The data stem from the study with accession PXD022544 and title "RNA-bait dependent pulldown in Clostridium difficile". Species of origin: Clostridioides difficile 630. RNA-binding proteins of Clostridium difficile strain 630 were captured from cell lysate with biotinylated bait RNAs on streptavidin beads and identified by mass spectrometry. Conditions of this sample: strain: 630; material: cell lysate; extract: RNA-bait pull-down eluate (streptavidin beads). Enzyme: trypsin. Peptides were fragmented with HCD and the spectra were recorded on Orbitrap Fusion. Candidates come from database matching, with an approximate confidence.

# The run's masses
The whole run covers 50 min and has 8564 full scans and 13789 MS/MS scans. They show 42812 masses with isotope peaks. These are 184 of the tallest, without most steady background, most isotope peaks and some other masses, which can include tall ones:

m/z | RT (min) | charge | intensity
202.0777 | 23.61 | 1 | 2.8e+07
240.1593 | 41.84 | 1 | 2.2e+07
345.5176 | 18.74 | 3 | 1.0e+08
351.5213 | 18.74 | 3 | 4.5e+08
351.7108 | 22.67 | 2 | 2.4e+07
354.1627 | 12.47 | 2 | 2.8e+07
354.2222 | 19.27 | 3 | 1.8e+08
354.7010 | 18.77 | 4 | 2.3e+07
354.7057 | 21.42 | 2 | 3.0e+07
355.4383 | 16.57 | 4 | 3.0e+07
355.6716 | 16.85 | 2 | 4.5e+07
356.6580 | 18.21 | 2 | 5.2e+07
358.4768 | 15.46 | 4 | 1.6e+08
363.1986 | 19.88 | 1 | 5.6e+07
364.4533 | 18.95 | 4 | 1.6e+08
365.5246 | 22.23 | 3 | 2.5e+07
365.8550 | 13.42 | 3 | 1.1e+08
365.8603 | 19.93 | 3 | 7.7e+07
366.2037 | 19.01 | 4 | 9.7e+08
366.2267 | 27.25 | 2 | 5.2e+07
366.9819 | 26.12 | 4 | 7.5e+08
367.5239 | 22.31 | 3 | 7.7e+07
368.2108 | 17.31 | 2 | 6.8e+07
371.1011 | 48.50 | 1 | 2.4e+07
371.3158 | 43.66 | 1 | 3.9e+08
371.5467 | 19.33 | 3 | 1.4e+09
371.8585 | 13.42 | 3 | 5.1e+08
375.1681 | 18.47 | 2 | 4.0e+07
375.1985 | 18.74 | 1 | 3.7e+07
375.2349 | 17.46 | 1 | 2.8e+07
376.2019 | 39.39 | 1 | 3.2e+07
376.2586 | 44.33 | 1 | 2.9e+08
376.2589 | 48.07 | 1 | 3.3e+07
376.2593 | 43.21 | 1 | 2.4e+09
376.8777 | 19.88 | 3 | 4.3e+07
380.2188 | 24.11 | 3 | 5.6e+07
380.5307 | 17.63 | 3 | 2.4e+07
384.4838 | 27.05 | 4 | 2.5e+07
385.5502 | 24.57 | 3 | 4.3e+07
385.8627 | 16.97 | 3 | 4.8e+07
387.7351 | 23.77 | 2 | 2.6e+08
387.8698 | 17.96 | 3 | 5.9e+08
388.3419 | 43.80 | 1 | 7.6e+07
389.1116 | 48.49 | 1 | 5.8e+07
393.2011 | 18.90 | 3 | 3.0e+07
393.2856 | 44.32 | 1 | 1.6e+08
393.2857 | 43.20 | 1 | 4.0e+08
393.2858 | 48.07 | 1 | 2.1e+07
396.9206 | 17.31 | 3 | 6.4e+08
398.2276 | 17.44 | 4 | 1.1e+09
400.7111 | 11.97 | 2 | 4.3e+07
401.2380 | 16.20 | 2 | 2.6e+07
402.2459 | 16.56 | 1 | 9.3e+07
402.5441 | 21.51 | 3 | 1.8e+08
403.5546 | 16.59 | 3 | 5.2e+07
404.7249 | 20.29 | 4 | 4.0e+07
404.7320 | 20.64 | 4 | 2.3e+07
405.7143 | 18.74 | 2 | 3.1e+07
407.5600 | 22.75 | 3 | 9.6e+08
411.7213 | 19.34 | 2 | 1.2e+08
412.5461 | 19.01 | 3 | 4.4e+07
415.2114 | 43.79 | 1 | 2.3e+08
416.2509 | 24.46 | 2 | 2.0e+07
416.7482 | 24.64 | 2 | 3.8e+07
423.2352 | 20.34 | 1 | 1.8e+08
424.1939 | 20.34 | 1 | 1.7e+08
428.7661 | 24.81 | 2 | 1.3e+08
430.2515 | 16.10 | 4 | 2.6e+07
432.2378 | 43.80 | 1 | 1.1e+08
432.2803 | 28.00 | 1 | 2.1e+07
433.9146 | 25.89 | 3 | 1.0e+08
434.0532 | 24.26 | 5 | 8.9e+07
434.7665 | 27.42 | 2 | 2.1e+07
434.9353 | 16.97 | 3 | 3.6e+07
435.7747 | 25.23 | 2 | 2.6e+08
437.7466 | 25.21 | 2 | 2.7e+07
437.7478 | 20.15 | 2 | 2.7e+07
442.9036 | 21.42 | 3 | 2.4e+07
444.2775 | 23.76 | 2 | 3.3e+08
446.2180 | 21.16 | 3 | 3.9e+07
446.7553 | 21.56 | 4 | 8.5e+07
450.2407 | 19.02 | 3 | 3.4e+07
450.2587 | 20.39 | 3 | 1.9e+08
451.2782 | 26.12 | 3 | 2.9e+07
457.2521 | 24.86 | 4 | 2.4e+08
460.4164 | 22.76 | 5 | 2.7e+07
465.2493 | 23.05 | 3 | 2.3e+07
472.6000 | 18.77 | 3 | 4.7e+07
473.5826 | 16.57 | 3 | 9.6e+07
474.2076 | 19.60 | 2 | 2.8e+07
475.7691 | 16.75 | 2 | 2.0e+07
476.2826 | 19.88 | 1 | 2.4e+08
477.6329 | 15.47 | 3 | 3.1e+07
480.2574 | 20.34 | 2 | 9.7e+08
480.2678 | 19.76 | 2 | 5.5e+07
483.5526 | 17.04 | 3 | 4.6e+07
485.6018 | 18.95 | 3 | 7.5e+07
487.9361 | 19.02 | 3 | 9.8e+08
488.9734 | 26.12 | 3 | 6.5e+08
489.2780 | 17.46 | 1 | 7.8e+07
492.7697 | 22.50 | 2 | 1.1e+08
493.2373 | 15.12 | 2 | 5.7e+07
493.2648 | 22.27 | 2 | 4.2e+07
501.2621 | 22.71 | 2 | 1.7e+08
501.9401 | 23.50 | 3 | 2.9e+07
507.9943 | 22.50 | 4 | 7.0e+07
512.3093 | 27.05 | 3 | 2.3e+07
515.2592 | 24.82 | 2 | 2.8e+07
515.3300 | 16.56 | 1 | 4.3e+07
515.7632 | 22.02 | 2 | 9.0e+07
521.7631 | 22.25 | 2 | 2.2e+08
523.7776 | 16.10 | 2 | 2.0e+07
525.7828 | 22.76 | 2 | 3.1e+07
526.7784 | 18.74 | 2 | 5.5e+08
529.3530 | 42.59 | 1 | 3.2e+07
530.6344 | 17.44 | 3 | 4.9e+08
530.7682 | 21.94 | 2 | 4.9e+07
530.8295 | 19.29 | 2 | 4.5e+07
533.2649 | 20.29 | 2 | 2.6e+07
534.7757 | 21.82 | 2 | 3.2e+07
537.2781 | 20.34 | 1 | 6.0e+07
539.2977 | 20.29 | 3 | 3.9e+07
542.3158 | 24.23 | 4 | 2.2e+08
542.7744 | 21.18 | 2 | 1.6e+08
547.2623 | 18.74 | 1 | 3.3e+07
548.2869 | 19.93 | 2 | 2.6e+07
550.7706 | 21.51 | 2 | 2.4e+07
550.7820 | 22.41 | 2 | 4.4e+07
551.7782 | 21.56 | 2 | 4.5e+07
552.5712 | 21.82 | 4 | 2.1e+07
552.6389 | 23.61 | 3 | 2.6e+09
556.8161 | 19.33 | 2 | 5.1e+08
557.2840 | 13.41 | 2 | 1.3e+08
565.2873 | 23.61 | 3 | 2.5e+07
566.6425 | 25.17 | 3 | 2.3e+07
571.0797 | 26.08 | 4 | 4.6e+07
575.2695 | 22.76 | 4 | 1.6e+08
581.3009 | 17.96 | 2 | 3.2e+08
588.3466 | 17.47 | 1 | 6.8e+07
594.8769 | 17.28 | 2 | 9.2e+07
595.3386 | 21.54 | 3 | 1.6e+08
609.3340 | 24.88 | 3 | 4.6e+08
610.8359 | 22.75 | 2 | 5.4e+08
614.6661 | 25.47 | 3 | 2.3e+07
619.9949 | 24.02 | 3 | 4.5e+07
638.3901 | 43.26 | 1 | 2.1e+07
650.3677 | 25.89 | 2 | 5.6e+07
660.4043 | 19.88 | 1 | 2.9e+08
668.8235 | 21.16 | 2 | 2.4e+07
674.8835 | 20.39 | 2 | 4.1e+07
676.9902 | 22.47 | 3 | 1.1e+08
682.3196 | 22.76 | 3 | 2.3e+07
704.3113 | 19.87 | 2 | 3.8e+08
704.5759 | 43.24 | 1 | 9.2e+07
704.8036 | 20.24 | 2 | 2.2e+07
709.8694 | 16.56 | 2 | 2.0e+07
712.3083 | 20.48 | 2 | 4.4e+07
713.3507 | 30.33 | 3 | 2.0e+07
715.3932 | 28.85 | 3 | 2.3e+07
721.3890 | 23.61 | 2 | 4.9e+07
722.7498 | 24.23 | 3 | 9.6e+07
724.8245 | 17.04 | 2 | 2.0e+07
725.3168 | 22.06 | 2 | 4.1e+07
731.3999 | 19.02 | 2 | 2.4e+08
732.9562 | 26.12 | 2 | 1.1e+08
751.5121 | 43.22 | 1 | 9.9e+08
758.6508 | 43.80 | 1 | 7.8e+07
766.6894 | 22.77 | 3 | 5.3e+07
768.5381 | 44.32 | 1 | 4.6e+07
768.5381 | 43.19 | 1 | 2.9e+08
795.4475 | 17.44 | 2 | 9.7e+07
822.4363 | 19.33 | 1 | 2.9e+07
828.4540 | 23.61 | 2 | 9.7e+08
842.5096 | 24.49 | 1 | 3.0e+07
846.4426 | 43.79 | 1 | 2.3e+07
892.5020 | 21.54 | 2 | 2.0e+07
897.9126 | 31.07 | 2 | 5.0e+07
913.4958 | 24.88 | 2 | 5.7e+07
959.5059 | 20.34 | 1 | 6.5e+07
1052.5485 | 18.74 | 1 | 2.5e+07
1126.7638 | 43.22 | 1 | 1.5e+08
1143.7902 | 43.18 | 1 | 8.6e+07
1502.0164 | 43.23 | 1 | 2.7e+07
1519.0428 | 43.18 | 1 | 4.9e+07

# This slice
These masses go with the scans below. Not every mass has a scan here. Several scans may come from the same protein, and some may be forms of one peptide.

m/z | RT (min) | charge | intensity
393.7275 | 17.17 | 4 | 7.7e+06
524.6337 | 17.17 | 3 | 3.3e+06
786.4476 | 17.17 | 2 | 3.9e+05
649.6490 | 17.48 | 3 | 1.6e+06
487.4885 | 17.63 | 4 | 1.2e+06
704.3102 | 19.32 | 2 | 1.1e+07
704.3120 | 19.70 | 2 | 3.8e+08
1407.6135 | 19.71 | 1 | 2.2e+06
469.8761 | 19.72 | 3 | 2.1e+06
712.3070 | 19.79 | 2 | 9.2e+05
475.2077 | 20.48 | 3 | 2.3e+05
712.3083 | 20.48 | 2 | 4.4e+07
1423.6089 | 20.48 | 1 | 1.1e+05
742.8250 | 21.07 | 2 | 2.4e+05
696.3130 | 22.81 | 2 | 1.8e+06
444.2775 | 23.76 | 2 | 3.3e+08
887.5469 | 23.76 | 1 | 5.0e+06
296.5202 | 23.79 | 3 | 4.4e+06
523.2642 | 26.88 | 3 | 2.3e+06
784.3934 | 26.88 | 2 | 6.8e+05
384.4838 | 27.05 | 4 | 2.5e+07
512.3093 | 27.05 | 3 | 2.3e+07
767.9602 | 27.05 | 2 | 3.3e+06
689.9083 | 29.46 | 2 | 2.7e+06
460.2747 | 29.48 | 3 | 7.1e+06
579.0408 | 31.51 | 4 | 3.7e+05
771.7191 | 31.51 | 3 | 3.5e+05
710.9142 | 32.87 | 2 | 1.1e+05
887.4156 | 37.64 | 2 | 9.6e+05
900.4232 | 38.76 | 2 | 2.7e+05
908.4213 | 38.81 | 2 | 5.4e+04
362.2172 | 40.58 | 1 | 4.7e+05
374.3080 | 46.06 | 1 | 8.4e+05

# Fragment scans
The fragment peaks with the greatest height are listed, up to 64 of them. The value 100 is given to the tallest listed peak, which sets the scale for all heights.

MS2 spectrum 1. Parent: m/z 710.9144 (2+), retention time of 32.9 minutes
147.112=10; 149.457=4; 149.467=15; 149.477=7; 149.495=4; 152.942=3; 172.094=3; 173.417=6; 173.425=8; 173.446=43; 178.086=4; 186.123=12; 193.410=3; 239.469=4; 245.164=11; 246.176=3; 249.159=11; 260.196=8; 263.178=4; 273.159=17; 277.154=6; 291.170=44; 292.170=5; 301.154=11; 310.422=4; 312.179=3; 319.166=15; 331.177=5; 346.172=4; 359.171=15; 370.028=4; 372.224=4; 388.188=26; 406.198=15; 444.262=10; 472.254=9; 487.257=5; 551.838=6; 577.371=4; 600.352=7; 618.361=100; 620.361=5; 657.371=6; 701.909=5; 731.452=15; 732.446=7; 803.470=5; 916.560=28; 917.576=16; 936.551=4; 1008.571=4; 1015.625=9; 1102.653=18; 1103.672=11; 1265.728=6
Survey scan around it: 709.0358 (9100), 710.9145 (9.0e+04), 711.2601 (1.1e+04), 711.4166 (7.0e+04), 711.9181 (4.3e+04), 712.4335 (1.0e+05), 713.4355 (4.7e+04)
Peak assignments: {"y1": 147.112, "internal-GK": 186.123, "y2": 260.196, "a2": 291.170, "b2-H2O": 301.154, "b2": 319.166, "internal-PGGF": 359.171, "internal-SVGK": 372.224, "b3-H2O": 388.188, "b3": 406.198, "internal-PGGFL": 472.254, "b4-H2O": 487.257, "y11^2+": 551.838, "y6": 618.361, "precursor-H2O^2+": 701.909, "y7": 731.452, "b7": 803.470, "y9": 916.560, "y10": 1015.625, "y11": 1102.653, "y12": 1265.728}
Call: (ac)-LYSVGKIPGGFLK, 85%; or something unlisted, 15%
From: Polyribonucleotide nucleotidyltransferase (pnp, Q18BI4)

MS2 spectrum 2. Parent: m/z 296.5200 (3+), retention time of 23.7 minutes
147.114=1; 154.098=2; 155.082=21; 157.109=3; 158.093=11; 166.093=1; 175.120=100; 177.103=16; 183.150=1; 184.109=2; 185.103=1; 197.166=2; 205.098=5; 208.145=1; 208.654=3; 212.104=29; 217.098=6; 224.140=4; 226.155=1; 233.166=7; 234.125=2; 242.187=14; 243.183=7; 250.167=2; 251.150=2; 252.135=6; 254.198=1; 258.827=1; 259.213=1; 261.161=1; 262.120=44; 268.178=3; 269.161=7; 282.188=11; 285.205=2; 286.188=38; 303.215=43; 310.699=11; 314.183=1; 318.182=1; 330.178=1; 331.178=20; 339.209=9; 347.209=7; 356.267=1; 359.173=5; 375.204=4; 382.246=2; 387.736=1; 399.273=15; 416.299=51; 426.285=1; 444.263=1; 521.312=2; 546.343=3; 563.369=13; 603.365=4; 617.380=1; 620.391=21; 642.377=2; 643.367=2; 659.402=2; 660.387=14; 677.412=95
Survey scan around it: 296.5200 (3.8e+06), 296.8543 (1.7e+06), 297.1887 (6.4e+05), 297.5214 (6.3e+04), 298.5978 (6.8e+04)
Peak assignments: {"internal-PG": 155.082, "y1-H2O": 157.109, "y1-NH3": 158.093, "y1": 175.120, "internal-GF-CO": 177.103, "a2": 183.150, "internal-GF": 205.098, "y3^2+": 208.654, "internal-PGG": 212.104, "internal-FL-CO": 233.166, "internal-LK": 242.187, "y7^3+": 258.827, "internal-FL": 261.161, "internal-GGF": 262.120, "y4^2+": 282.188, "y2-H2O": 285.205, "y2-NH3": 286.188, "y2": 303.215, "y5^2+": 310.699, "internal-GFL": 318.182, "y6^2+": 339.209, "internal-PGGF": 359.173, "internal-GGFL": 375.204, "y7^2+": 387.736, "y3-NH3": 399.273, "y3": 416.299, "y4-NH3": 546.343, "y4": 563.369, "y5-NH3": 603.365, "y5": 620.391, "y6-NH3": 660.387, "y6": 677.412}
Call: IPGGFLKR, 99%
From: Polyribonucleotide nucleotidyltransferase (pnp, Q18BI4)

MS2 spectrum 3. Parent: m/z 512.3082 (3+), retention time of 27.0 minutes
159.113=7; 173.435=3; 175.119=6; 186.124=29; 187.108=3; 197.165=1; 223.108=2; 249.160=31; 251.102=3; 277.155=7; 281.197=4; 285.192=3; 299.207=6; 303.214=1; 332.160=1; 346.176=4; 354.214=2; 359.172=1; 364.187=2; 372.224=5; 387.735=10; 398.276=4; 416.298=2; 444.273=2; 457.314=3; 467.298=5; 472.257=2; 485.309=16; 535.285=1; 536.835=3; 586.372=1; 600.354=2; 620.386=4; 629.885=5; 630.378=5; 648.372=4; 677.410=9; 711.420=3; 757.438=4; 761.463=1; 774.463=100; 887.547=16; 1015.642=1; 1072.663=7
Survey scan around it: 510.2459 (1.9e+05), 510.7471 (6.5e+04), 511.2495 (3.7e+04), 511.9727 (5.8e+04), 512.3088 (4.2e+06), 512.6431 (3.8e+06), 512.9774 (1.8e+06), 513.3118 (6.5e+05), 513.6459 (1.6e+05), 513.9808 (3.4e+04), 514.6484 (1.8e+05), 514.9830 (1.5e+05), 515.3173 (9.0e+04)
Against scan 2, this peptide measures about 647.36 Da heavier. The peaks in common include scan 2's y1, y2, y3, y5, y6 and y7^2+.
Peak assignments: {"internal-SV-CO": 159.113, "y1": 175.119, "internal-GK": 186.124, "internal-SV": 187.108, "internal-YS-CO": 223.108, "a2": 249.160, "internal-YS": 251.102, "b2": 277.155, "internal-VGK": 285.192, "internal-GKI": 299.207, "y2": 303.214, "b3-H2O": 346.176, "internal-PGGF": 359.172, "b3": 364.187, "b7-H2O^2+": 372.224, "y7^2+": 387.735, "internal-VGKI": 398.276, "y3": 416.298, "y8^2+": 444.273, "internal-PGGFL": 472.257, "y10^2+": 536.835, "y11^2+": 586.372, "internal-PGGFLK": 600.354, "y5": 620.386, "y12^2+": 629.885, "b6": 648.372, "y6": 677.410, "y13^2+": 711.420, "y7-NH3": 757.438, "b7": 761.463, "y7": 774.463, "y8": 887.547, "y9": 1015.642, "y10": 1072.663}
Call: LYSVGKIPGGFLKR, 99%
From: Polyribonucleotide nucleotidyltransferase (pnp, Q18BI4)

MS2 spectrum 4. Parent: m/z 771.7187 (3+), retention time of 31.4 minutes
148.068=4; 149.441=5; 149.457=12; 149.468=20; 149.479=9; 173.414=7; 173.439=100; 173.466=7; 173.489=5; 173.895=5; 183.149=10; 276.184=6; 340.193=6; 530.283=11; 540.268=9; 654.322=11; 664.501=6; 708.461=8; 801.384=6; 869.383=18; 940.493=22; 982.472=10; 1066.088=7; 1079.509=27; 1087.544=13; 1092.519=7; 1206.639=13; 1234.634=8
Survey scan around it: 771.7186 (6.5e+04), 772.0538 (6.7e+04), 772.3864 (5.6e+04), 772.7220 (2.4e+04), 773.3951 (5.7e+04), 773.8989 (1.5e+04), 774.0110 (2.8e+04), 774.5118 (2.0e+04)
Peak assignments: {"y9^2+": 540.268, "internal-PRDGID": 654.322, "y13^2+": 801.384, "y7": 869.383, "b9": 940.493, "y8": 982.472, "y9": 1079.509, "b10": 1087.544, "b11": 1234.634}
Call: SAKPRDGIDFFPLSVDYEEK, 90%
From: Polyribonucleotide nucleotidyltransferase (pnp, Q18BI4)

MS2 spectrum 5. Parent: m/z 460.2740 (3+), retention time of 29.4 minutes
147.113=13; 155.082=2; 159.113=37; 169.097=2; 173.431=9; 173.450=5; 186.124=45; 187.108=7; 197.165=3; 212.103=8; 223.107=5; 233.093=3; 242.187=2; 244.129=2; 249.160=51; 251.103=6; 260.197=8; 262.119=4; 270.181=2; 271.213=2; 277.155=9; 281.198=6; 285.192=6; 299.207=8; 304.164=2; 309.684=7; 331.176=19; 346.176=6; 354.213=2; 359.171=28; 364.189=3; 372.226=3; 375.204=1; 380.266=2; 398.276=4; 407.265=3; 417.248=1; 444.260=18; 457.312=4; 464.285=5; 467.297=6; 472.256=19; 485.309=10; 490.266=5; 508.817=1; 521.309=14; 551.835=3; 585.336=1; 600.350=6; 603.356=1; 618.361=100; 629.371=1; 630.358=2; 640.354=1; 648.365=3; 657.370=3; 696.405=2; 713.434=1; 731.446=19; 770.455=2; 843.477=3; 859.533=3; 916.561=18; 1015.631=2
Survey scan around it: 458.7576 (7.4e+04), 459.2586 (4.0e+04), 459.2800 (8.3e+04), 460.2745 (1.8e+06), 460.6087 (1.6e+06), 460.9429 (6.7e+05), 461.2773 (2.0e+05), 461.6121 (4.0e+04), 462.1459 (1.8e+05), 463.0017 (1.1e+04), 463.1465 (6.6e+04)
Compared with scan 1, this peptide measures about 42.01 Da lighter. The peaks in common include that scan's y1, y2, y6, y7, y9, y10 and y11^2+. Shifted by that mass: that scan's b2 to 277.155, b3 to 364.189.
Peak assignments: {"y1": 147.113, "internal-PG": 155.082, "internal-SV-CO": 159.113, "internal-SV-H2O": 169.097, "internal-GK": 186.124, "internal-SV": 187.108, "internal-PGG": 212.103, "internal-YS-CO": 223.107, "internal-YS-H2O": 233.093, "y2-H2O": 242.187, "internal-SVG": 244.129, "a2": 249.160, "internal-YS": 251.103, "y2": 260.197, "internal-GGF": 262.119, "b2": 277.155, "internal-VGK": 285.192, "internal-GKI": 299.207, "y6^2+": 309.684, "b3-H2O": 346.176, "internal-PGGF": 359.171, "b3": 364.189, "b7-H2O^2+": 372.226, "internal-GGFL": 375.204, "internal-VGKI": 398.276, "y3": 407.265, "y4": 464.285, "internal-PGGFL": 472.256, "y5": 521.309, "y11^2+": 551.835, "y6": 618.361, "b6-H2O": 630.358, "b6": 648.365, "y7": 731.446, "y8": 859.533, "y9": 916.561, "y10": 1015.631}
Call: LYSVGKIPGGFLK, 99%
From: Polyribonucleotide nucleotidyltransferase (pnp, Q18BI4)

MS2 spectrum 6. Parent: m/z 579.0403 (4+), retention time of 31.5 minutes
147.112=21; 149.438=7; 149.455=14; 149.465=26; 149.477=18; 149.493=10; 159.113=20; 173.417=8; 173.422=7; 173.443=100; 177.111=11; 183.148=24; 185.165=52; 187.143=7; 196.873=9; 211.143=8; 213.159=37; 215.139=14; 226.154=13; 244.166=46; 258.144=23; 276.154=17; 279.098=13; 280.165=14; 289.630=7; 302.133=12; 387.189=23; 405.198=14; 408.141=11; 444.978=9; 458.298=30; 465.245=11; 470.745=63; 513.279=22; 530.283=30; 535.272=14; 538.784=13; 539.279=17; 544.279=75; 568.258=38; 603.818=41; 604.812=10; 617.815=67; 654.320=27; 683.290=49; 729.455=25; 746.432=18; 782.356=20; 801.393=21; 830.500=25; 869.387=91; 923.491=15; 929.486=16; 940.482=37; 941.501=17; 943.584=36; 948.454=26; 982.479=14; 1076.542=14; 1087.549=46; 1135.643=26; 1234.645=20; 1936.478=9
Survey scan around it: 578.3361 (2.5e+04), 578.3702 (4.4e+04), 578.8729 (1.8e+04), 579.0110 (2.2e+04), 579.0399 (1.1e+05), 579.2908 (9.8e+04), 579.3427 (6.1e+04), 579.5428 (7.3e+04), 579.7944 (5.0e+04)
The same neutral mass as scan 4, in a different charge state and at about the same time. Shared peaks include that scan's b9, b10, y7, y8 and y13^2+.
Peak assignments: {"y1": 147.112, "internal-PL-CO": 183.148, "internal-PL": 211.143, "internal-KP": 226.154, "y2-H2O": 258.144, "y2": 276.154, "internal-DY": 279.098, "internal-SVD": 302.133, "y3-H2O": 387.189, "y3": 405.198, "internal-DYE": 408.141, "b9^2+": 470.745, "b10-H2O^2+": 535.272, "b10^2+": 544.279, "y4": 568.258, "b11^2+": 617.815, "internal-PRDGID": 654.320, "y5": 683.290, "y6": 782.356, "y13^2+": 801.393, "y7": 869.387, "b9": 940.482, "y8": 982.479, "b10": 1087.549}
Call: SAKPRDGIDFFPLSVDYEEK, 99%
From: Polyribonucleotide nucleotidyltransferase (pnp, Q18BI4)

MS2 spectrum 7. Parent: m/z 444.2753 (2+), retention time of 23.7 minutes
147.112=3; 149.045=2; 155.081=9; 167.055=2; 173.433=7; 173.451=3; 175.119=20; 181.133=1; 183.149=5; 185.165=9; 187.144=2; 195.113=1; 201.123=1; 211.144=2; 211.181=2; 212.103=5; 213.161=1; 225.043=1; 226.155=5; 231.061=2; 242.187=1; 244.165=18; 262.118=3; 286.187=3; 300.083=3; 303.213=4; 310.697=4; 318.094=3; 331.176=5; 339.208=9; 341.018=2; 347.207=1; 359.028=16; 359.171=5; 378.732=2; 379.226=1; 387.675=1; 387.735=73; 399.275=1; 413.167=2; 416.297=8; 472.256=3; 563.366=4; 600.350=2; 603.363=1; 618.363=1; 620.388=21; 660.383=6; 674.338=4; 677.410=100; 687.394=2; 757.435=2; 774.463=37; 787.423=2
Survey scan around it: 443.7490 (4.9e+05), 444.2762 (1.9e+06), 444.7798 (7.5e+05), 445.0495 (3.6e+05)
The same neutral mass as scan 2, at another charge and at about the same time. The peaks in common include scan 2's y2, y3, y4, y5, y5^2+, y6, y6^2+ and y7^2+.
Peak assignments: {"internal-PG": 155.081, "y1": 175.119, "a2": 183.149, "b2": 211.144, "internal-PGG": 212.103, "internal-LK": 242.187, "internal-GGF": 262.118, "y2-NH3": 286.187, "y2": 303.213, "y5^2+": 310.697, "y6^2+": 339.208, "internal-PGGF": 359.171, "y7-NH3^2+": 379.226, "y7^2+": 387.735, "y3-NH3": 399.275, "y3": 416.297, "b5": 472.256, "y4": 563.366, "internal-PGGFLK": 600.350, "y5-NH3": 603.363, "y5": 620.388, "y6-NH3": 660.383, "y6": 677.410, "y7-NH3": 757.435, "y7": 774.463}
Call: IPGGFLKR, 99%
From: Polyribonucleotide nucleotidyltransferase (pnp, Q18BI4)

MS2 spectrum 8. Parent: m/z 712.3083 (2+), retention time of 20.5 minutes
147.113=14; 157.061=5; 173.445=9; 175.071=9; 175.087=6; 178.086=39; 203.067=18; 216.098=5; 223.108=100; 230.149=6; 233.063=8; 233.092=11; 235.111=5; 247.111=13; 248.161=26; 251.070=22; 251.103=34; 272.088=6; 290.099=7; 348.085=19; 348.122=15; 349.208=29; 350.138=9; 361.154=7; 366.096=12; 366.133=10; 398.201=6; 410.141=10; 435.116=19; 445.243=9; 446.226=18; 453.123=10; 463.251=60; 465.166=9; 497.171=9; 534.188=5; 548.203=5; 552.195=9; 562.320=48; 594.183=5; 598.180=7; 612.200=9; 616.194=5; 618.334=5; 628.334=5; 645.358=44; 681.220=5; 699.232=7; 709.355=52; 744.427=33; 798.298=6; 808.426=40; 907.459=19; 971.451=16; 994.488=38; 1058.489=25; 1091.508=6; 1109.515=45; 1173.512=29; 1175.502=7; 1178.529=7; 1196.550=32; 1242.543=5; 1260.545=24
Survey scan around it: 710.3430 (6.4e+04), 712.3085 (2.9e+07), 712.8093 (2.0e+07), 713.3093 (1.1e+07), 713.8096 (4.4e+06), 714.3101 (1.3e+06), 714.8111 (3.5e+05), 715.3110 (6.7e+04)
Peak assignments: {"y1": 147.113, "internal-SD-CO": 175.071, "internal-SD": 203.067, "internal-NT": 216.098, "a2": 223.108, "y2-H2O": 230.149, "b2-H2O": 233.092, "internal-VM(ox)": 247.111, "y2": 248.161, "internal-SM(diox)": 251.070, "b2": 251.103, "internal-SDS-H2O": 272.088, "internal-SDS": 290.099, "internal-DSM(diox)-H2O": 348.085, "b3-H2O": 348.122, "y3": 349.208, "internal-SM(diox)V": 350.138, "internal-M(ox)VN": 361.154, "internal-DSM(diox)": 366.096, "b3": 366.133, "internal-M(diox)VM(ox)": 410.141, "y4-H2O": 445.243, "y4-NH3": 446.226, "y4": 463.251, "internal-DSM(diox)V": 465.166, "internal-SM(diox)VM(ox)": 497.171, "y5": 562.320, "b5-H2O": 598.180, "b5": 616.194, "y6-CH4SO": 645.358, "y6": 709.355, "y7-CH4SO": 744.427, "b7-CH4SO": 798.298, "y7": 808.426, "y8-CH4SO": 907.459, "y8": 971.451, "y9-CH4SO": 994.488, "y9": 1058.489, "y10-CH4SO": 1109.515, "y10": 1173.512, "y11-CH4SO": 1196.550, "y11-H2O": 1242.543, "y11": 1260.545}
Call: YSDSM(diox)VM(ox)VNTTK, 90%
From: Polyribonucleotide nucleotidyltransferase (pnp, Q18BI4)

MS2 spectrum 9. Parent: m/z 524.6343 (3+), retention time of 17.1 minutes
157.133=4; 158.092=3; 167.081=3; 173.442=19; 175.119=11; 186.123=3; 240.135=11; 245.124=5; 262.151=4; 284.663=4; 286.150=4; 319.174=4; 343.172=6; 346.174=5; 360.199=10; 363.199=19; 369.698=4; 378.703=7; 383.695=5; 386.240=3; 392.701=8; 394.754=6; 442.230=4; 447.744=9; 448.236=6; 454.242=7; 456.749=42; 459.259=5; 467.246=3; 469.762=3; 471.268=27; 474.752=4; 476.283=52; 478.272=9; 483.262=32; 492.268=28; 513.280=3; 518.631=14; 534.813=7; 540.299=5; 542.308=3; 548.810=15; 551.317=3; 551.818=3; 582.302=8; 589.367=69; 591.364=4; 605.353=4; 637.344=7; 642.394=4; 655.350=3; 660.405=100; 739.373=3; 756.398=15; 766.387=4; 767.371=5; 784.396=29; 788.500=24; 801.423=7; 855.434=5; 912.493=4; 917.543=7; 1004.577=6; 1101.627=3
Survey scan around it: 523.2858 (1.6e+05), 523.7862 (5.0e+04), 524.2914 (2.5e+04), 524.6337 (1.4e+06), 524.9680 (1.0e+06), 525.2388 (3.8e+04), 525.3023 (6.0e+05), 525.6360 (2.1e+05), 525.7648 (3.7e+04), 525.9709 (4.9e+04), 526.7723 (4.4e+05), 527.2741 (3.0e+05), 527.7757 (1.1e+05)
Peak assignments: {"y1-NH3": 158.092, "y1": 175.119, "internal-GK": 186.123, "y2-NH3": 245.124, "y2": 262.151, "b5^2+": 284.663, "b2": 286.150, "b6-H2O^2+": 319.174, "b3": 343.172, "y3-NH3": 346.174, "y3": 363.199, "b7-H2O^2+": 383.695, "y7-NH3^2+": 386.240, "b7^2+": 392.701, "y7^2+": 394.754, "internal-KPSE": 442.230, "b8-H2O^2+": 447.744, "b8-NH3^2+": 448.236, "b4-NH3": 454.242, "b8^2+": 456.749, "y4-NH3": 459.259, "b4": 471.268, "y4": 476.283, "b9-H2O^2+": 483.262, "b9^2+": 492.268, "precursor-H2O^3+": 518.631, "b10-NH3^2+": 540.299, "y10-H2O^2+": 542.308, "b10^2+": 548.810, "y10^2+": 551.317, "y10^2+ isotope": 551.818, "y5": 589.367, "b11^2+": 605.353, "b6-H2O": 637.344, "y6-H2O": 642.394, "b6": 655.350, "y6": 660.405, "a7": 756.398, "b7-H2O": 766.387, "b7-NH3": 767.371, "b7": 784.396, "y7": 788.500, "b8": 912.493, "y8": 917.543, "y9": 1004.577, "y10": 1101.627}
Call: REGKPSEKAILTSR, 99%
From: Polyribonucleotide nucleotidyltransferase (pnp, Q18BI4)

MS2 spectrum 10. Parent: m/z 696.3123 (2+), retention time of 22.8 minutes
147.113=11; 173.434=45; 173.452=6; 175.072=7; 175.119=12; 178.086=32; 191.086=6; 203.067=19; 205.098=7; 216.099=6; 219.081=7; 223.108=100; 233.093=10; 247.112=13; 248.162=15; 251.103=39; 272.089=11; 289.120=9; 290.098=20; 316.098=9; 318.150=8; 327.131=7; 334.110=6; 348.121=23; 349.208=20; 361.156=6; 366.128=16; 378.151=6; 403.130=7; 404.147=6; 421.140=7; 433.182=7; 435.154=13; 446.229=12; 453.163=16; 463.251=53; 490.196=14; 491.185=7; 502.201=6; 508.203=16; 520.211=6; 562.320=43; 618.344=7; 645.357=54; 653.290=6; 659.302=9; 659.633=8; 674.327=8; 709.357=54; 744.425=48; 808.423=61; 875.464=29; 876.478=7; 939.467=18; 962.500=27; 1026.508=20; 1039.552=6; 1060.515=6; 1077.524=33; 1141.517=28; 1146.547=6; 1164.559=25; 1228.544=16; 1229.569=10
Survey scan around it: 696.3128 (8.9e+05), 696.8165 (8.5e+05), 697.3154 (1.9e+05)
Compared with scan 8, the neutral mass is about 31.99 Da lighter. The peaks in common include that scan's b3, y1, y2, y3, y4, y5, y6 and y7. Shifted by that mass: that scan's y8 to 939.467, y9 to 1026.508, y10 to 1141.517, y11 to 1228.544.
Peak assignments: {"y1": 147.113, "internal-SD-CO": 175.072, "internal-SM-CO": 191.086, "internal-SD": 203.067, "internal-NT": 216.099, "internal-SM": 219.081, "a2": 223.108, "b2-H2O": 233.093, "internal-VM(ox)": 247.112, "y2": 248.162, "b2": 251.103, "internal-SDS-H2O": 272.089, "internal-SDS": 290.098, "internal-DSM-H2O": 316.098, "internal-SMV": 318.150, "internal-DSM": 334.110, "b3-H2O": 348.121, "y3": 349.208, "internal-M(ox)VN": 361.156, "b3": 366.128, "internal-MVM(ox)": 378.151, "internal-SDSM": 421.140, "b4-H2O": 435.154, "y4-NH3": 446.229, "b4": 453.163, "y4": 463.251, "y5": 562.320, "y6-CH4SO": 645.357, "y6": 709.357, "y7-CH4SO": 744.425, "y7": 808.423, "y8-CH4SO": 875.464, "y8": 939.467, "y9-CH4SO": 962.500, "y9": 1026.508, "y10-CH4SO": 1077.524, "y10": 1141.517, "y11-CH4SO": 1164.559, "y11": 1228.544}
Call: YSDSMVM(ox)VNTTK, 99%
From: Polyribonucleotide nucleotidyltransferase (pnp, Q18BI4)

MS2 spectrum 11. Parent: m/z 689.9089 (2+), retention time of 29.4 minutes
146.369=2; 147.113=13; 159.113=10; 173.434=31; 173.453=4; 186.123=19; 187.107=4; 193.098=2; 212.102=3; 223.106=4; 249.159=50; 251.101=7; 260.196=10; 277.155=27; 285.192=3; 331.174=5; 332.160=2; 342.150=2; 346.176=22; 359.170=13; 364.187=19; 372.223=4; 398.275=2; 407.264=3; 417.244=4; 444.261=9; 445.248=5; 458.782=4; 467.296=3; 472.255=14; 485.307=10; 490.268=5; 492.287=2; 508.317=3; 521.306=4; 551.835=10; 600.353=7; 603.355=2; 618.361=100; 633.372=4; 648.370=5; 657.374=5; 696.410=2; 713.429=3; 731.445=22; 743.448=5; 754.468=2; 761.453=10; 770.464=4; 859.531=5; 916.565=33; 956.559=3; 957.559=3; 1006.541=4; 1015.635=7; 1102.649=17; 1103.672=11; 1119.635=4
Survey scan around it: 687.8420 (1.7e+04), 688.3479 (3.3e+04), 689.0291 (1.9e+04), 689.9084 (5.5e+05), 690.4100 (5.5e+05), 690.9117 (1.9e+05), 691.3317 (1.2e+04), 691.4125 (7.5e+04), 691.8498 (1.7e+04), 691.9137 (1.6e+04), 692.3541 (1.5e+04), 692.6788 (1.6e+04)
The same neutral mass as scan 5, in a different charge state and at about the same time. The peaks in common include that scan's y3, y5, y6, y7, y8, y9, y10 and y11^2+.
Peak assignments: {"y1": 147.113, "internal-SV-CO": 159.113, "internal-GK": 186.123, "internal-SV": 187.107, "internal-PGG": 212.102, "internal-YS-CO": 223.106, "a2": 249.159, "internal-YS": 251.101, "y2": 260.196, "b2": 277.155, "internal-VGK": 285.192, "b3-H2O": 346.176, "internal-PGGF": 359.170, "b3": 364.187, "b7-H2O^2+": 372.223, "internal-VGKI": 398.275, "y3": 407.264, "b4-H2O": 445.248, "y9^2+": 458.782, "internal-PGGFL": 472.255, "y10^2+": 508.317, "y5": 521.306, "y11^2+": 551.835, "y6": 618.361, "y12^2+": 633.372, "b6": 648.370, "y7": 731.445, "b7-H2O": 743.448, "b7": 761.453, "y8": 859.531, "y9": 916.565, "y10": 1015.635, "y11": 1102.649, "b11": 1119.635}
Call: LYSVGKIPGGFLK, 99%
From: Polyribonucleotide nucleotidyltransferase (pnp, Q18BI4)

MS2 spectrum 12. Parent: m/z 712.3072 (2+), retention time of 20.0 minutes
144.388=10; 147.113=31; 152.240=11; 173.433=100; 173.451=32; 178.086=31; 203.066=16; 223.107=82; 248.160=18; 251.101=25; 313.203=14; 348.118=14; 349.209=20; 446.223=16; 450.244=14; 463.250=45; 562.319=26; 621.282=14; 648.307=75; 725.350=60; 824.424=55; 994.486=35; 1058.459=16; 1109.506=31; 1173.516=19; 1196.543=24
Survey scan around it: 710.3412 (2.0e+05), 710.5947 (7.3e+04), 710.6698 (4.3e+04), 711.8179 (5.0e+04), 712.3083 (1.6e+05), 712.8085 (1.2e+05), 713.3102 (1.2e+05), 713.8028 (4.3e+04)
The same precursor as scan 8. A modification may sit on another residue here, which would move the fragments between the two sites. Shared peaks include scan 8's b2, y1, y2, y3, y4, y5 and y10.
Peak assignments: {"y1": 147.113, "internal-SD": 203.066, "a2": 223.107, "y2": 248.160, "b2": 251.101, "b3-H2O": 348.118, "y3": 349.209, "y4-NH3": 446.223, "y4": 463.250, "y5": 562.319, "y6": 725.350, "y7": 824.424, "y9-CH4SO": 994.486, "y10-CH4SO": 1109.506, "y10": 1173.516, "y11-CH4SO": 1196.543}
Call: YSDSM(ox)VM(diox)VNTTK, 90%
From: Polyribonucleotide nucleotidyltransferase (pnp, Q18BI4)

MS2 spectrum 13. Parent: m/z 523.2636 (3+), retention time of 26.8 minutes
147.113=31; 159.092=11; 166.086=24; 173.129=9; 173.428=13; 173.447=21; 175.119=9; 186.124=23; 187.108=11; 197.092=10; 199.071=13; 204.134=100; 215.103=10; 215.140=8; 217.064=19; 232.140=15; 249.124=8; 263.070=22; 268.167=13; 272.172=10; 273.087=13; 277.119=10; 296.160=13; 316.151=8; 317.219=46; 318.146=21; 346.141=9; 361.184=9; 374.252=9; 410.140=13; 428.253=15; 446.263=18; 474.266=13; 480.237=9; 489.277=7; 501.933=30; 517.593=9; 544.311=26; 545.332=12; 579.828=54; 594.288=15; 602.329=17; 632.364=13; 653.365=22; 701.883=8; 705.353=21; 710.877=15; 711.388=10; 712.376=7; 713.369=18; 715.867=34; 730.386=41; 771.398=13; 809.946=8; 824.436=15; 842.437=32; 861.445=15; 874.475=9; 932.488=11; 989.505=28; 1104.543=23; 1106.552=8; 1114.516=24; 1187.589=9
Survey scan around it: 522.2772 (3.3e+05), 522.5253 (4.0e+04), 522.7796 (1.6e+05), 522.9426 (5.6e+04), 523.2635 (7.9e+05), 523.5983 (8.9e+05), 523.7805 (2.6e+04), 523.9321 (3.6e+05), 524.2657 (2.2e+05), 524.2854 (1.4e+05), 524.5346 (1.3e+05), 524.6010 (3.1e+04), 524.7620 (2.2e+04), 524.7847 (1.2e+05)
Peak assignments: {"y1": 147.113, "y2-H2O": 186.124, "y2-NH3": 187.108, "b2-CH4SO": 199.071, "y2": 204.134, "b2": 263.070, "internal-SVE": 316.151, "y3": 317.219, "b3-CH4SO": 346.141, "b3": 410.140, "y4-H2O": 428.253, "y4": 446.263, "precursor-CH4SO^3+": 501.933, "precursor-NH3^3+": 517.593, "y10^2+": 544.311, "y5": 545.332, "y11^2+": 579.828, "y6": 632.364, "y12^2+": 653.365, "y13^2+": 710.877}
Call: M(ox)DFAGRELSVEIGK, 99%
From: Polyribonucleotide nucleotidyltransferase (pnp, Q18BI4)

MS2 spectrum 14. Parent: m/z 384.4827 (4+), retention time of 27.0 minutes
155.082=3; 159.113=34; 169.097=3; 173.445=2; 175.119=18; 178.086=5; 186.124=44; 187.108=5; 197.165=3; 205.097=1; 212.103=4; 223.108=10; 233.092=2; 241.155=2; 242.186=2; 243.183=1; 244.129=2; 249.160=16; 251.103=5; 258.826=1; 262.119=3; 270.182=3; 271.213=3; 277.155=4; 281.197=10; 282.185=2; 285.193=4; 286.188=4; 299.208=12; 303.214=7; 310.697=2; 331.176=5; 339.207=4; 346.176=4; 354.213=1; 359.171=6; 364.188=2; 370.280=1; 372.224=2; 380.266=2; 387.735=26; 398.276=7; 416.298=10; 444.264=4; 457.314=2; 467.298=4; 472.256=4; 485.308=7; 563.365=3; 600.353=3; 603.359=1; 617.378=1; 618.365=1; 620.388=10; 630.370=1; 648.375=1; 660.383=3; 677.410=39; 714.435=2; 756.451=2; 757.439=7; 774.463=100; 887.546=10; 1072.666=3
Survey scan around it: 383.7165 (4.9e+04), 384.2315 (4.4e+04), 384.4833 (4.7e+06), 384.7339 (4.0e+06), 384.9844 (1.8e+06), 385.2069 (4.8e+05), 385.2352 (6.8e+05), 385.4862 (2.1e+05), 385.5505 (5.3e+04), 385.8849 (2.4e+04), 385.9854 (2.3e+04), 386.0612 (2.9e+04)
Same neutral mass as scan 3, at another charge and at about the same time. Shared peaks include scan 3's y2, y3, y5, y6, y7, y7^2+, y8 and y10.
Peak assignments: {"internal-PG": 155.082, "internal-SV-CO": 159.113, "internal-SV-H2O": 169.097, "y1": 175.119, "internal-GK": 186.124, "internal-SV": 187.108, "internal-GF": 205.097, "internal-PGG": 212.103, "internal-YS-CO": 223.108, "internal-YS-H2O": 233.092, "internal-KI": 242.186, "internal-SVG": 244.129, "a2": 249.160, "internal-YS": 251.103, "y7^3+": 258.826, "internal-GGF": 262.119, "b2": 277.155, "y4^2+": 282.185, "internal-VGK": 285.193, "y2-NH3": 286.188, "internal-GKI": 299.208, "y2": 303.214, "y5^2+": 310.697, "y6^2+": 339.207, "b3-H2O": 346.176, "internal-PGGF": 359.171, "b3": 364.188, "b7-H2O^2+": 372.224, "y7^2+": 387.735, "internal-VGKI": 398.276, "y3": 416.298, "internal-PGGFL": 472.256, "y4": 563.365, "internal-PGGFLK": 600.353, "y5-NH3": 603.359, "y5": 620.388, "b6": 648.375, "y6-NH3": 660.383, "y6": 677.410, "y7-NH3": 757.439, "y7": 774.463, "y8": 887.546, "y10": 1072.666}
Call: LYSVGKIPGGFLKR, 99%
From: Polyribonucleotide nucleotidyltransferase (pnp, Q18BI4)

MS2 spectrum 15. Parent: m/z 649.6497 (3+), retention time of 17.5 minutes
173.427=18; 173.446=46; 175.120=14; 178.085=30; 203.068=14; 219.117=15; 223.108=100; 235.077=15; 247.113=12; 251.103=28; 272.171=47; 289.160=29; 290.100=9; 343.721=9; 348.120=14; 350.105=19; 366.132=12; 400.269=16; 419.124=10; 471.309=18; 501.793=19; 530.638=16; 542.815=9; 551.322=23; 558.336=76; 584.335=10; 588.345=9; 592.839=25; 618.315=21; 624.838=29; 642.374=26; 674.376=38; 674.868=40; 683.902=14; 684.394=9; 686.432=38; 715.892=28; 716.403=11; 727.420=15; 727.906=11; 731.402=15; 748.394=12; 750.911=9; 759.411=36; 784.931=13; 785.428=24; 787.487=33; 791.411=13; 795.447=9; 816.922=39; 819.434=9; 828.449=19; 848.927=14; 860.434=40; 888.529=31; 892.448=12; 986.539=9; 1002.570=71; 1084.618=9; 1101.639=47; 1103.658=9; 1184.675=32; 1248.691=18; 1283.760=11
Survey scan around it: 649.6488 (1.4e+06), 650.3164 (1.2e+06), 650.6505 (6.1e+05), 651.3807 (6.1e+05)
Peak assignments: {"y1": 175.120, "internal-SD": 203.068, "internal-M(ox)V-CO": 219.117, "a2": 223.108, "internal-SM(ox)": 235.077, "internal-M(ox)V": 247.113, "b2": 251.103, "y2": 272.171, "internal-SDS": 290.100, "y6^2+": 343.721, "b3-H2O": 348.120, "internal-DSM(ox)": 350.105, "b3": 366.132, "y3": 400.269, "y4": 471.309, "y9^2+": 501.793, "y10-NH3^2+": 542.815, "y10^2+": 551.322, "y5": 558.336, "y11-CH4SO^2+": 592.839, "y11^2+": 624.838, "y12-CH4SO^2+": 642.374, "y12^2+": 674.376, "y6": 686.432, "y14-CH4SO^2+": 759.411, "y7": 787.487, "y14^2+": 791.411, "y15-CH4SO^2+": 816.922, "y15^2+": 848.927, "y8": 888.529, "y16^2+": 892.448, "y9": 1002.570, "y10-NH3": 1084.618, "y10": 1101.639, "y11-CH4SO": 1184.675, "y11": 1248.691}
Call: YSDSM(ox)VM(ox)VNTTKSAKPR, 99%
From: Polyribonucleotide nucleotidyltransferase (pnp, Q18BI4)

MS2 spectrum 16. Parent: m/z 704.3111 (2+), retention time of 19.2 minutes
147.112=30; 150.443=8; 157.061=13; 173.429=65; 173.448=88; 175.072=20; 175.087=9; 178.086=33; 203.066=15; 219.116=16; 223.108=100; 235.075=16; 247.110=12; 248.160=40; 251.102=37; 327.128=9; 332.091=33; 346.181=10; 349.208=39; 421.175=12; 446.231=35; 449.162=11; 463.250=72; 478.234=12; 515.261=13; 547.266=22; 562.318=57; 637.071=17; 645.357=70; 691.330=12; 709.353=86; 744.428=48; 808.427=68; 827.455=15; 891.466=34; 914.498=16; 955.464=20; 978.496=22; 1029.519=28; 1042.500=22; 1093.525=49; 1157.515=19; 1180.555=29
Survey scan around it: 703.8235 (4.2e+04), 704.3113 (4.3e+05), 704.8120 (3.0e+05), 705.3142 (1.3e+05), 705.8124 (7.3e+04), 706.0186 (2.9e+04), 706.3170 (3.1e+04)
Relative to scan 10, this peptide measures about 16.00 Da heavier. Shared peaks include that scan's b2, y1, y2, y3, y4, y5, y6 and y7. Shifted by that mass: that scan's y8 to 955.464, y10 to 1157.515.
Peak assignments: {"y1": 147.112, "internal-SD-CO": 175.072, "internal-SD": 203.066, "internal-M(ox)V-CO": 219.116, "a2": 223.108, "internal-SM(ox)": 235.075, "internal-M(ox)V": 247.110, "y2": 248.160, "b2": 251.102, "internal-VM(ox)V": 346.181, "y3": 349.208, "y8-CH4SO^2+": 446.231, "y4": 463.250, "y8^2+": 478.234, "y5": 562.318, "y6-CH4SO": 645.357, "y6": 709.353, "y7-CH4SO": 744.428, "y7": 808.427, "y8": 955.464, "y9-CH4SO": 978.496, "y10-CH4SO": 1093.525, "y10": 1157.515, "y11-CH4SO": 1180.555}
Call: YSDSM(ox)VM(ox)VNTTK, 99%
From: Polyribonucleotide nucleotidyltransferase (pnp, Q18BI4)

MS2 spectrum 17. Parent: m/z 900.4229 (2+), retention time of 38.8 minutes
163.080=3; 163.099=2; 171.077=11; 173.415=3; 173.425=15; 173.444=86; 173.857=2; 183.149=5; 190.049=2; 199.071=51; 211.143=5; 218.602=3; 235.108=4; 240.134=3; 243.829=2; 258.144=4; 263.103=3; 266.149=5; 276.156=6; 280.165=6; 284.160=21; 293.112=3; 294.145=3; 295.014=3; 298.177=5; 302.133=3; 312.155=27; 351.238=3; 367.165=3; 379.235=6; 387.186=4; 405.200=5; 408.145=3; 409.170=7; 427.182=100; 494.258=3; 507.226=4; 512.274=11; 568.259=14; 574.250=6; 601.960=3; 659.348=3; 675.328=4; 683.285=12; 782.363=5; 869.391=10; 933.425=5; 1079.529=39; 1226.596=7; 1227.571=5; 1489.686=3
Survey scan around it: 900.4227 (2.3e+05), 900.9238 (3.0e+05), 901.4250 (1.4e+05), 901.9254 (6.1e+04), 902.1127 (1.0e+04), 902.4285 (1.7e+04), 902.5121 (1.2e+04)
Compared with scan 6, this peptide measures about 513.30 Da lighter. The peaks in common include scan 6's y2, y3, y4, y5, y6 and y7. Shifted by that mass: that scan's b9 to 427.182 (b4 here), b10 to 574.250 (b5 here).
Peak assignments: {"a2": 171.077, "internal-PL-CO": 183.149, "b2": 199.071, "internal-PL": 211.143, "internal-DF-CO": 235.108, "y2-H2O": 258.144, "internal-DF": 263.103, "y2": 276.156, "internal-PLS-H2O": 280.165, "a3": 284.160, "internal-YE": 293.112, "b3-H2O": 294.145, "internal-PLS": 298.177, "internal-SVD": 302.133, "b3": 312.155, "y3-H2O": 387.186, "y3": 405.200, "b4-H2O": 409.170, "b4": 427.182, "internal-DFFP": 507.226, "internal-PLSVD": 512.274, "y4": 568.259, "b5": 574.250, "y5": 683.285, "y6": 782.363, "y7": 869.391, "y9": 1079.529, "y10": 1226.596}
Call: (+26)-DGIDFFPLSVDYEEK, 90%
From: Polyribonucleotide nucleotidyltransferase (pnp, Q18BI4)

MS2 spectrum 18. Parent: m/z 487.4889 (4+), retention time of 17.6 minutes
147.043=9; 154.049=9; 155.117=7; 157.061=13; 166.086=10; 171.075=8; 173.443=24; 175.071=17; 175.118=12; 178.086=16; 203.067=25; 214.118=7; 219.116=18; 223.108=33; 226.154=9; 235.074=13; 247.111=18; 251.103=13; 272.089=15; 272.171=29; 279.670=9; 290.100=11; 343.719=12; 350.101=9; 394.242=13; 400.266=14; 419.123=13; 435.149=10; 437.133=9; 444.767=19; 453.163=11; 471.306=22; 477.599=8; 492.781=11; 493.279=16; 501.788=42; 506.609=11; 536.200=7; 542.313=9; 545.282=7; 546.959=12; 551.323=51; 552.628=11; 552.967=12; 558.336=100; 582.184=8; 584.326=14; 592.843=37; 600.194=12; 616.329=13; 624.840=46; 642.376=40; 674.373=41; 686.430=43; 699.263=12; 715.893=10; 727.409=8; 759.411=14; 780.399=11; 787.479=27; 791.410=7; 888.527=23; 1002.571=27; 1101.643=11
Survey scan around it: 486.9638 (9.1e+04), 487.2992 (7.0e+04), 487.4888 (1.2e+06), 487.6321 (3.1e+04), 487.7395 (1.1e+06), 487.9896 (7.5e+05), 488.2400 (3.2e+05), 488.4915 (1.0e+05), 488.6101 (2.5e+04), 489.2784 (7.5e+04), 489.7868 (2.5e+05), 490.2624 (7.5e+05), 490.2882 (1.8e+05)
Same neutral mass as scan 15, at another charge and at about the same time. The peaks in common include scan 15's y8, y9, y9^2+, y10, y10^2+, y11^2+, y12^2+ and y14^2+.
Peak assignments: {"internal-SD-CO": 175.071, "y1": 175.118, "internal-SD": 203.067, "internal-VN": 214.118, "internal-M(ox)V-CO": 219.116, "a2": 223.108, "internal-KP": 226.154, "internal-SM(ox)": 235.074, "internal-M(ox)V": 247.111, "b2": 251.103, "internal-SDS-H2O": 272.089, "y2": 272.171, "y5^2+": 279.670, "internal-SDS": 290.100, "y6^2+": 343.719, "internal-DSM(ox)": 350.101, "y7^2+": 394.242, "y3": 400.266, "b4-H2O": 435.149, "internal-SDSM(ox)": 437.133, "y8^2+": 444.767, "b4": 453.163, "y4": 471.306, "y9-H2O^2+": 492.781, "y9-NH3^2+": 493.279, "y9^2+": 501.788, "b5-CH4SO": 536.200, "y10-H2O^2+": 542.313, "y10^2+": 551.323, "y5": 558.336, "b5-H2O": 582.184, "y11-CH4SO^2+": 592.843, "b5": 600.194, "y11-NH3^2+": 616.329, "y11^2+": 624.840, "y12-CH4SO^2+": 642.376, "y12^2+": 674.373, "y6": 686.430, "b6": 699.263, "y14-CH4SO^2+": 759.411, "y7": 787.479, "y14^2+": 791.410, "y8": 888.527, "y9": 1002.571, "y10": 1101.643}
Call: YSDSM(ox)VM(ox)VNTTKSAKPR, 99%
From: Polyribonucleotide nucleotidyltransferase (pnp, Q18BI4)

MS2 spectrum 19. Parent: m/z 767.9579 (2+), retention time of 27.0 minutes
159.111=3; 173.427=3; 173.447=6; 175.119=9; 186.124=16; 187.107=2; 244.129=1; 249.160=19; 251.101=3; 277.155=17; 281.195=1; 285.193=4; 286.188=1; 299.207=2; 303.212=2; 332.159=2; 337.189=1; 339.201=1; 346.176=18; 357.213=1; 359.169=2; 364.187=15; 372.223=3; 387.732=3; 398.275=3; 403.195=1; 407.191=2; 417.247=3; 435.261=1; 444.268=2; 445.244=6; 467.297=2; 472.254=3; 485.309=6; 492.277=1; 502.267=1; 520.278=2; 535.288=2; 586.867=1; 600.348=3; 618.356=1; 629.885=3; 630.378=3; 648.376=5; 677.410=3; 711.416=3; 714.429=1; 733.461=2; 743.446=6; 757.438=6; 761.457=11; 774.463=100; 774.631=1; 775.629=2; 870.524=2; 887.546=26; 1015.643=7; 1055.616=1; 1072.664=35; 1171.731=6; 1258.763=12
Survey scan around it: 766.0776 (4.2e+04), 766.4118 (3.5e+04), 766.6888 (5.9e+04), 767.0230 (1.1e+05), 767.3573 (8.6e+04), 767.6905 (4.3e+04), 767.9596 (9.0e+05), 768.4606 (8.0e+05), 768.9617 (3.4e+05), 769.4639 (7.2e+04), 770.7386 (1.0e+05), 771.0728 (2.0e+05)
Same neutral mass as scan 14, at another charge and at about the same time. Shared peaks include that scan's b6, y1, y2, y6, y7, y7^2+, y8 and y10.
Peak assignments: {"internal-SV-CO": 159.111, "y1": 175.119, "internal-GK": 186.124, "internal-SV": 187.107, "internal-SVG": 244.129, "a2": 249.160, "internal-YS": 251.101, "b2": 277.155, "internal-VGK": 285.193, "y2-NH3": 286.188, "internal-GKI": 299.207, "y2": 303.212, "b3-H2O": 346.176, "internal-PGGF": 359.169, "b3": 364.187, "b7-H2O^2+": 372.223, "y7^2+": 387.732, "internal-VGKI": 398.275, "internal-YSVG": 407.191, "b4-H2O": 445.244, "internal-PGGFL": 472.254, "b5-H2O": 502.267, "b5": 520.278, "internal-PGGFLK": 600.348, "y12^2+": 629.885, "b6": 648.376, "y6": 677.410, "y13^2+": 711.416, "a7": 733.461, "b7-H2O": 743.446, "y7-NH3": 757.438, "b7": 761.457, "y7": 774.463, "y8-NH3": 870.524, "y8": 887.546, "y9": 1015.643, "y10": 1072.664, "y11": 1171.731, "y12": 1258.763}
Call: LYSVGKIPGGFLKR, 99%
From: Polyribonucleotide nucleotidyltransferase (pnp, Q18BI4)

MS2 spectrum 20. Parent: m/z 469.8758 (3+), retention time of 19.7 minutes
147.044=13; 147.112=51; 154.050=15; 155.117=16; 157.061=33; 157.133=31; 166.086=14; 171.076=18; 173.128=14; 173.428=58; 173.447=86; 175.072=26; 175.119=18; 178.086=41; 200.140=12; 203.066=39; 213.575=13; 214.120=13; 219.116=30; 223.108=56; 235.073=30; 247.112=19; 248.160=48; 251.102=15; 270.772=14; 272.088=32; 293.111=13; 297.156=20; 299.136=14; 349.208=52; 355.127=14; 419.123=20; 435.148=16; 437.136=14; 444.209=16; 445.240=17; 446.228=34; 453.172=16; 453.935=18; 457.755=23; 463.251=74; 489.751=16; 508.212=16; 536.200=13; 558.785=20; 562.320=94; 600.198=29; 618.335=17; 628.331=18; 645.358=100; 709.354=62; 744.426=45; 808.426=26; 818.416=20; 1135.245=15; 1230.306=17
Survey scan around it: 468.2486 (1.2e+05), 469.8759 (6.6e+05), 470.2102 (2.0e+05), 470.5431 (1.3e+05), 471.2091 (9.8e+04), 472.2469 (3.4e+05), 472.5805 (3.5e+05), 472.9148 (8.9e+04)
Same neutral mass as scan 16, in a different charge state and at about the same time. Shared peaks include scan 16's b2, y1, y2, y3, y4, y5, y6 and y7.
Peak assignments: {"y1": 147.112, "a2": 223.108, "y2": 248.160, "b2": 251.102, "y3": 349.208, "b4-H2O": 435.148, "internal-SDSM(ox)": 437.136, "y4-H2O": 445.240, "y4-NH3": 446.228, "y4": 463.251, "b5-CH4SO": 536.200, "y5": 562.320, "b5": 600.198, "y6-CH4SO": 645.358, "y6": 709.354, "y7-CH4SO": 744.426, "y7": 808.426}
Call: YSDSM(ox)VM(ox)VNTTK, 99%
From: Polyribonucleotide nucleotidyltransferase (pnp, Q18BI4)

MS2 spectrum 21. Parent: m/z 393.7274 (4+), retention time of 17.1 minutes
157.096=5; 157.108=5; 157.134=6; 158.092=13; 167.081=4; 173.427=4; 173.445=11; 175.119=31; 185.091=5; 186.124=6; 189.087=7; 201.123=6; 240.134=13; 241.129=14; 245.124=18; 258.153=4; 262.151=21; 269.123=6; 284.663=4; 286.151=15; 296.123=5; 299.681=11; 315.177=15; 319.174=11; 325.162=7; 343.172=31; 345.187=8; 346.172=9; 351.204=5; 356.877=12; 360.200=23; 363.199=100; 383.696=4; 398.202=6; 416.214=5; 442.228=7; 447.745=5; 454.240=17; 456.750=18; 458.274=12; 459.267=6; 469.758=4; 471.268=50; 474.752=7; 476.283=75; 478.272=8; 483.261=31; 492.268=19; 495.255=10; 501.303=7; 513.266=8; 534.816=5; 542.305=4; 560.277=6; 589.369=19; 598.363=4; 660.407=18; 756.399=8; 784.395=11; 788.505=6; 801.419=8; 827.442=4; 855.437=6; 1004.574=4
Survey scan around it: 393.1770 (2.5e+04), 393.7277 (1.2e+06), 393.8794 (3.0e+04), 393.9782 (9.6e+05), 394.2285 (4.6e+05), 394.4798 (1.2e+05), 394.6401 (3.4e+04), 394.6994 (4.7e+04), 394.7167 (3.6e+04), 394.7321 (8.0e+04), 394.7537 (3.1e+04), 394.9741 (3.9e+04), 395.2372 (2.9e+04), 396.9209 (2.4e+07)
The same neutral mass as scan 9, at another charge and at about the same time. Shared peaks include scan 9's y1, y2, y3, y4, y5, y6, y7 and y9.
Peak assignments: {"internal-PS-CO": 157.096, "y1-H2O": 157.108, "y1-NH3": 158.092, "internal-PS-H2O": 167.081, "y1": 175.119, "internal-PS": 185.091, "internal-GK": 186.124, "internal-TS": 189.087, "y2-NH3": 245.124, "a2": 258.153, "y2": 262.151, "b2-NH3": 269.123, "b5^2+": 284.663, "b2": 286.151, "a3": 315.177, "b6-H2O^2+": 319.174, "b3-H2O": 325.162, "b3": 343.172, "y3-H2O": 345.187, "y3-NH3": 346.172, "y3": 363.199, "b7-H2O^2+": 383.696, "internal-SEKA": 416.214, "internal-KPSE": 442.228, "b8-H2O^2+": 447.745, "b4-NH3": 454.240, "b8^2+": 456.750, "y4-H2O": 458.274, "b4": 471.268, "y4": 476.283, "b9-H2O^2+": 483.261, "b9^2+": 492.268, "internal-PSEKA": 513.266, "y5": 589.369, "y6": 660.407, "a7": 756.399, "b7": 784.395, "y7": 788.505, "y9": 1004.574}
Call: REGKPSEKAILTSR, 99%
From: Polyribonucleotide nucleotidyltransferase (pnp, Q18BI4)

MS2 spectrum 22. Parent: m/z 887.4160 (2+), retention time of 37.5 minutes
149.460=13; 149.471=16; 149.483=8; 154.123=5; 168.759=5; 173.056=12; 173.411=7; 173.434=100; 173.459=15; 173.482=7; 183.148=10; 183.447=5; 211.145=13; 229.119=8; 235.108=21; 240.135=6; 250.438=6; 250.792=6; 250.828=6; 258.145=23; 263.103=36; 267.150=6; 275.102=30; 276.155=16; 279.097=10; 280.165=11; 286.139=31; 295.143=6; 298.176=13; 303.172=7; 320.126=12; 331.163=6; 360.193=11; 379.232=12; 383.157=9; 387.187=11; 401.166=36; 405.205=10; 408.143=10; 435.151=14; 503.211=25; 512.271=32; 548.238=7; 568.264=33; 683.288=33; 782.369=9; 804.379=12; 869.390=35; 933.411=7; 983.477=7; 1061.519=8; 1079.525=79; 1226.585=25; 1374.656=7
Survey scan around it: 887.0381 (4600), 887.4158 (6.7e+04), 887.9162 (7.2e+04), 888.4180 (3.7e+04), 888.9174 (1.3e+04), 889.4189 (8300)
Compared with scan 17, this peptide measures about 26.01 Da lighter. Recurring here: that scan's y2, y3, y4, y5, y6, y7, y9 and y10. Shifted by that mass: scan 17's b2 to 173.056, b3 to 286.139, b4 to 401.166, b5 to 548.238.
Peak assignments: {"b2": 173.056, "internal-PL-CO": 183.148, "internal-PL": 211.145, "internal-ID": 229.119, "internal-DF-CO": 235.108, "a3": 258.145, "internal-DF": 263.103, "internal-FF-CO": 267.150, "y2": 276.155, "internal-DY": 279.097, "internal-PLS-H2O": 280.165, "b3": 286.139, "internal-FF": 295.143, "internal-PLS": 298.176, "b4-H2O": 383.157, "y3-H2O": 387.187, "b4": 401.166, "y3": 405.205, "internal-DYE": 408.143, "internal-PLSVD": 512.271, "b5": 548.238, "y4": 568.264, "y5": 683.288, "y6": 782.369, "y7": 869.390, "y9-H2O": 1061.519, "y9": 1079.525, "y10": 1226.585}
Call: DGIDFFPLSVDYEEK, 99%
From: Polyribonucleotide nucleotidyltransferase (pnp, Q18BI4)

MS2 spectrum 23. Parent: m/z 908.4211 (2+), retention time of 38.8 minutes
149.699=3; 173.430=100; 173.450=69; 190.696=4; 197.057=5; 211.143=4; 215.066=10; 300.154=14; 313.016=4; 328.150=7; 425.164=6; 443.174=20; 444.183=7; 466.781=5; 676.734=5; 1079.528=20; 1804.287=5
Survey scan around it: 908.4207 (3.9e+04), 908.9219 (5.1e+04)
Peak assignments: {"b2-H2O": 197.057, "b2": 215.066, "a3": 300.154, "b3": 328.150, "b4-H2O": 425.164, "b4": 443.174, "y9": 1079.528}
Call: (ac)-DGIDFFPLSVDYEEK, 35%; or something unlisted, 65%
From: Polyribonucleotide nucleotidyltransferase (pnp, Q18BI4), if the peptide is right

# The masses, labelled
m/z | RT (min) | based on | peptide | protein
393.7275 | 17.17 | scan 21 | REGKPSEKAILTSR | pnp
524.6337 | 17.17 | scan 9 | REGKPSEKAILTSR | pnp
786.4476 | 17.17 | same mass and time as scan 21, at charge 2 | REGKPSEKAILTSR | pnp
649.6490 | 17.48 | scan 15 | YSDSM(ox)VM(ox)VNTTKSAKPR | pnp
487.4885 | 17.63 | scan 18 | YSDSM(ox)VM(ox)VNTTKSAKPR | pnp
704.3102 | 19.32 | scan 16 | YSDSM(ox)VM(ox)VNTTK | pnp
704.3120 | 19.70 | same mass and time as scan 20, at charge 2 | YSDSM(ox)VM(ox)VNTTK | pnp
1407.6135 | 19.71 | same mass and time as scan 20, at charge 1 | YSDSM(ox)VM(ox)VNTTK | pnp
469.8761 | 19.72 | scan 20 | YSDSM(ox)VM(ox)VNTTK | pnp
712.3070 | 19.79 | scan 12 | YSDSM(ox)VM(diox)VNTTK | pnp
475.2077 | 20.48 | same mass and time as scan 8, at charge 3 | YSDSM(diox)VM(ox)VNTTK | pnp
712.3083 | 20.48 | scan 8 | YSDSM(diox)VM(ox)VNTTK | pnp
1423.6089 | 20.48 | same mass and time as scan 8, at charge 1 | YSDSM(diox)VM(ox)VNTTK | pnp
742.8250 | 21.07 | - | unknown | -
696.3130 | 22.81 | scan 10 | YSDSMVM(ox)VNTTK | pnp
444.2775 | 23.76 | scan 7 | IPGGFLKR | pnp
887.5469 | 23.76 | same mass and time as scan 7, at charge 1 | IPGGFLKR | pnp
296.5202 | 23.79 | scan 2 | IPGGFLKR | pnp
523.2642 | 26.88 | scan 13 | M(ox)DFAGRELSVEIGK | pnp
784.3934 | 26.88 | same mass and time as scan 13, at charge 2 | M(ox)DFAGRELSVEIGK | pnp
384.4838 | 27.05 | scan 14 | LYSVGKIPGGFLKR | pnp
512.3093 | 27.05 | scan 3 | LYSVGKIPGGFLKR | pnp
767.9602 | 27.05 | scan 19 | LYSVGKIPGGFLKR | pnp
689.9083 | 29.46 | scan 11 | LYSVGKIPGGFLK | pnp
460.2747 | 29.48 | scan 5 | LYSVGKIPGGFLK | pnp
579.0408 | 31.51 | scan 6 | SAKPRDGIDFFPLSVDYEEK | pnp
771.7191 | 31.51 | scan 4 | SAKPRDGIDFFPLSVDYEEK | pnp
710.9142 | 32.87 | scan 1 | (ac)-LYSVGKIPGGFLK | pnp
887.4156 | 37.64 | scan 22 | DGIDFFPLSVDYEEK | pnp
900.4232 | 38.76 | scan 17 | (+26)-DGIDFFPLSVDYEEK | pnp
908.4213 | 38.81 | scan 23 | (ac)-DGIDFFPLSVDYEEK (only a guess) | pnp, if the peptide is right
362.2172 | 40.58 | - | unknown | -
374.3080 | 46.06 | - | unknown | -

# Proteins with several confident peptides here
- Scans 1, 2, 3, 4, 5, 6, 7, 8, 9, 10, 11, 12, 13, 14, 15, 16, 17, 18, 19, 20, 21 and 22: 9 peptides of Polyribonucleotide nucleotidyltransferase (pnp, Q18BI4). These scans cover residues 9-22 and 35-93 of its 703 residues. Scan 23 may belong here too.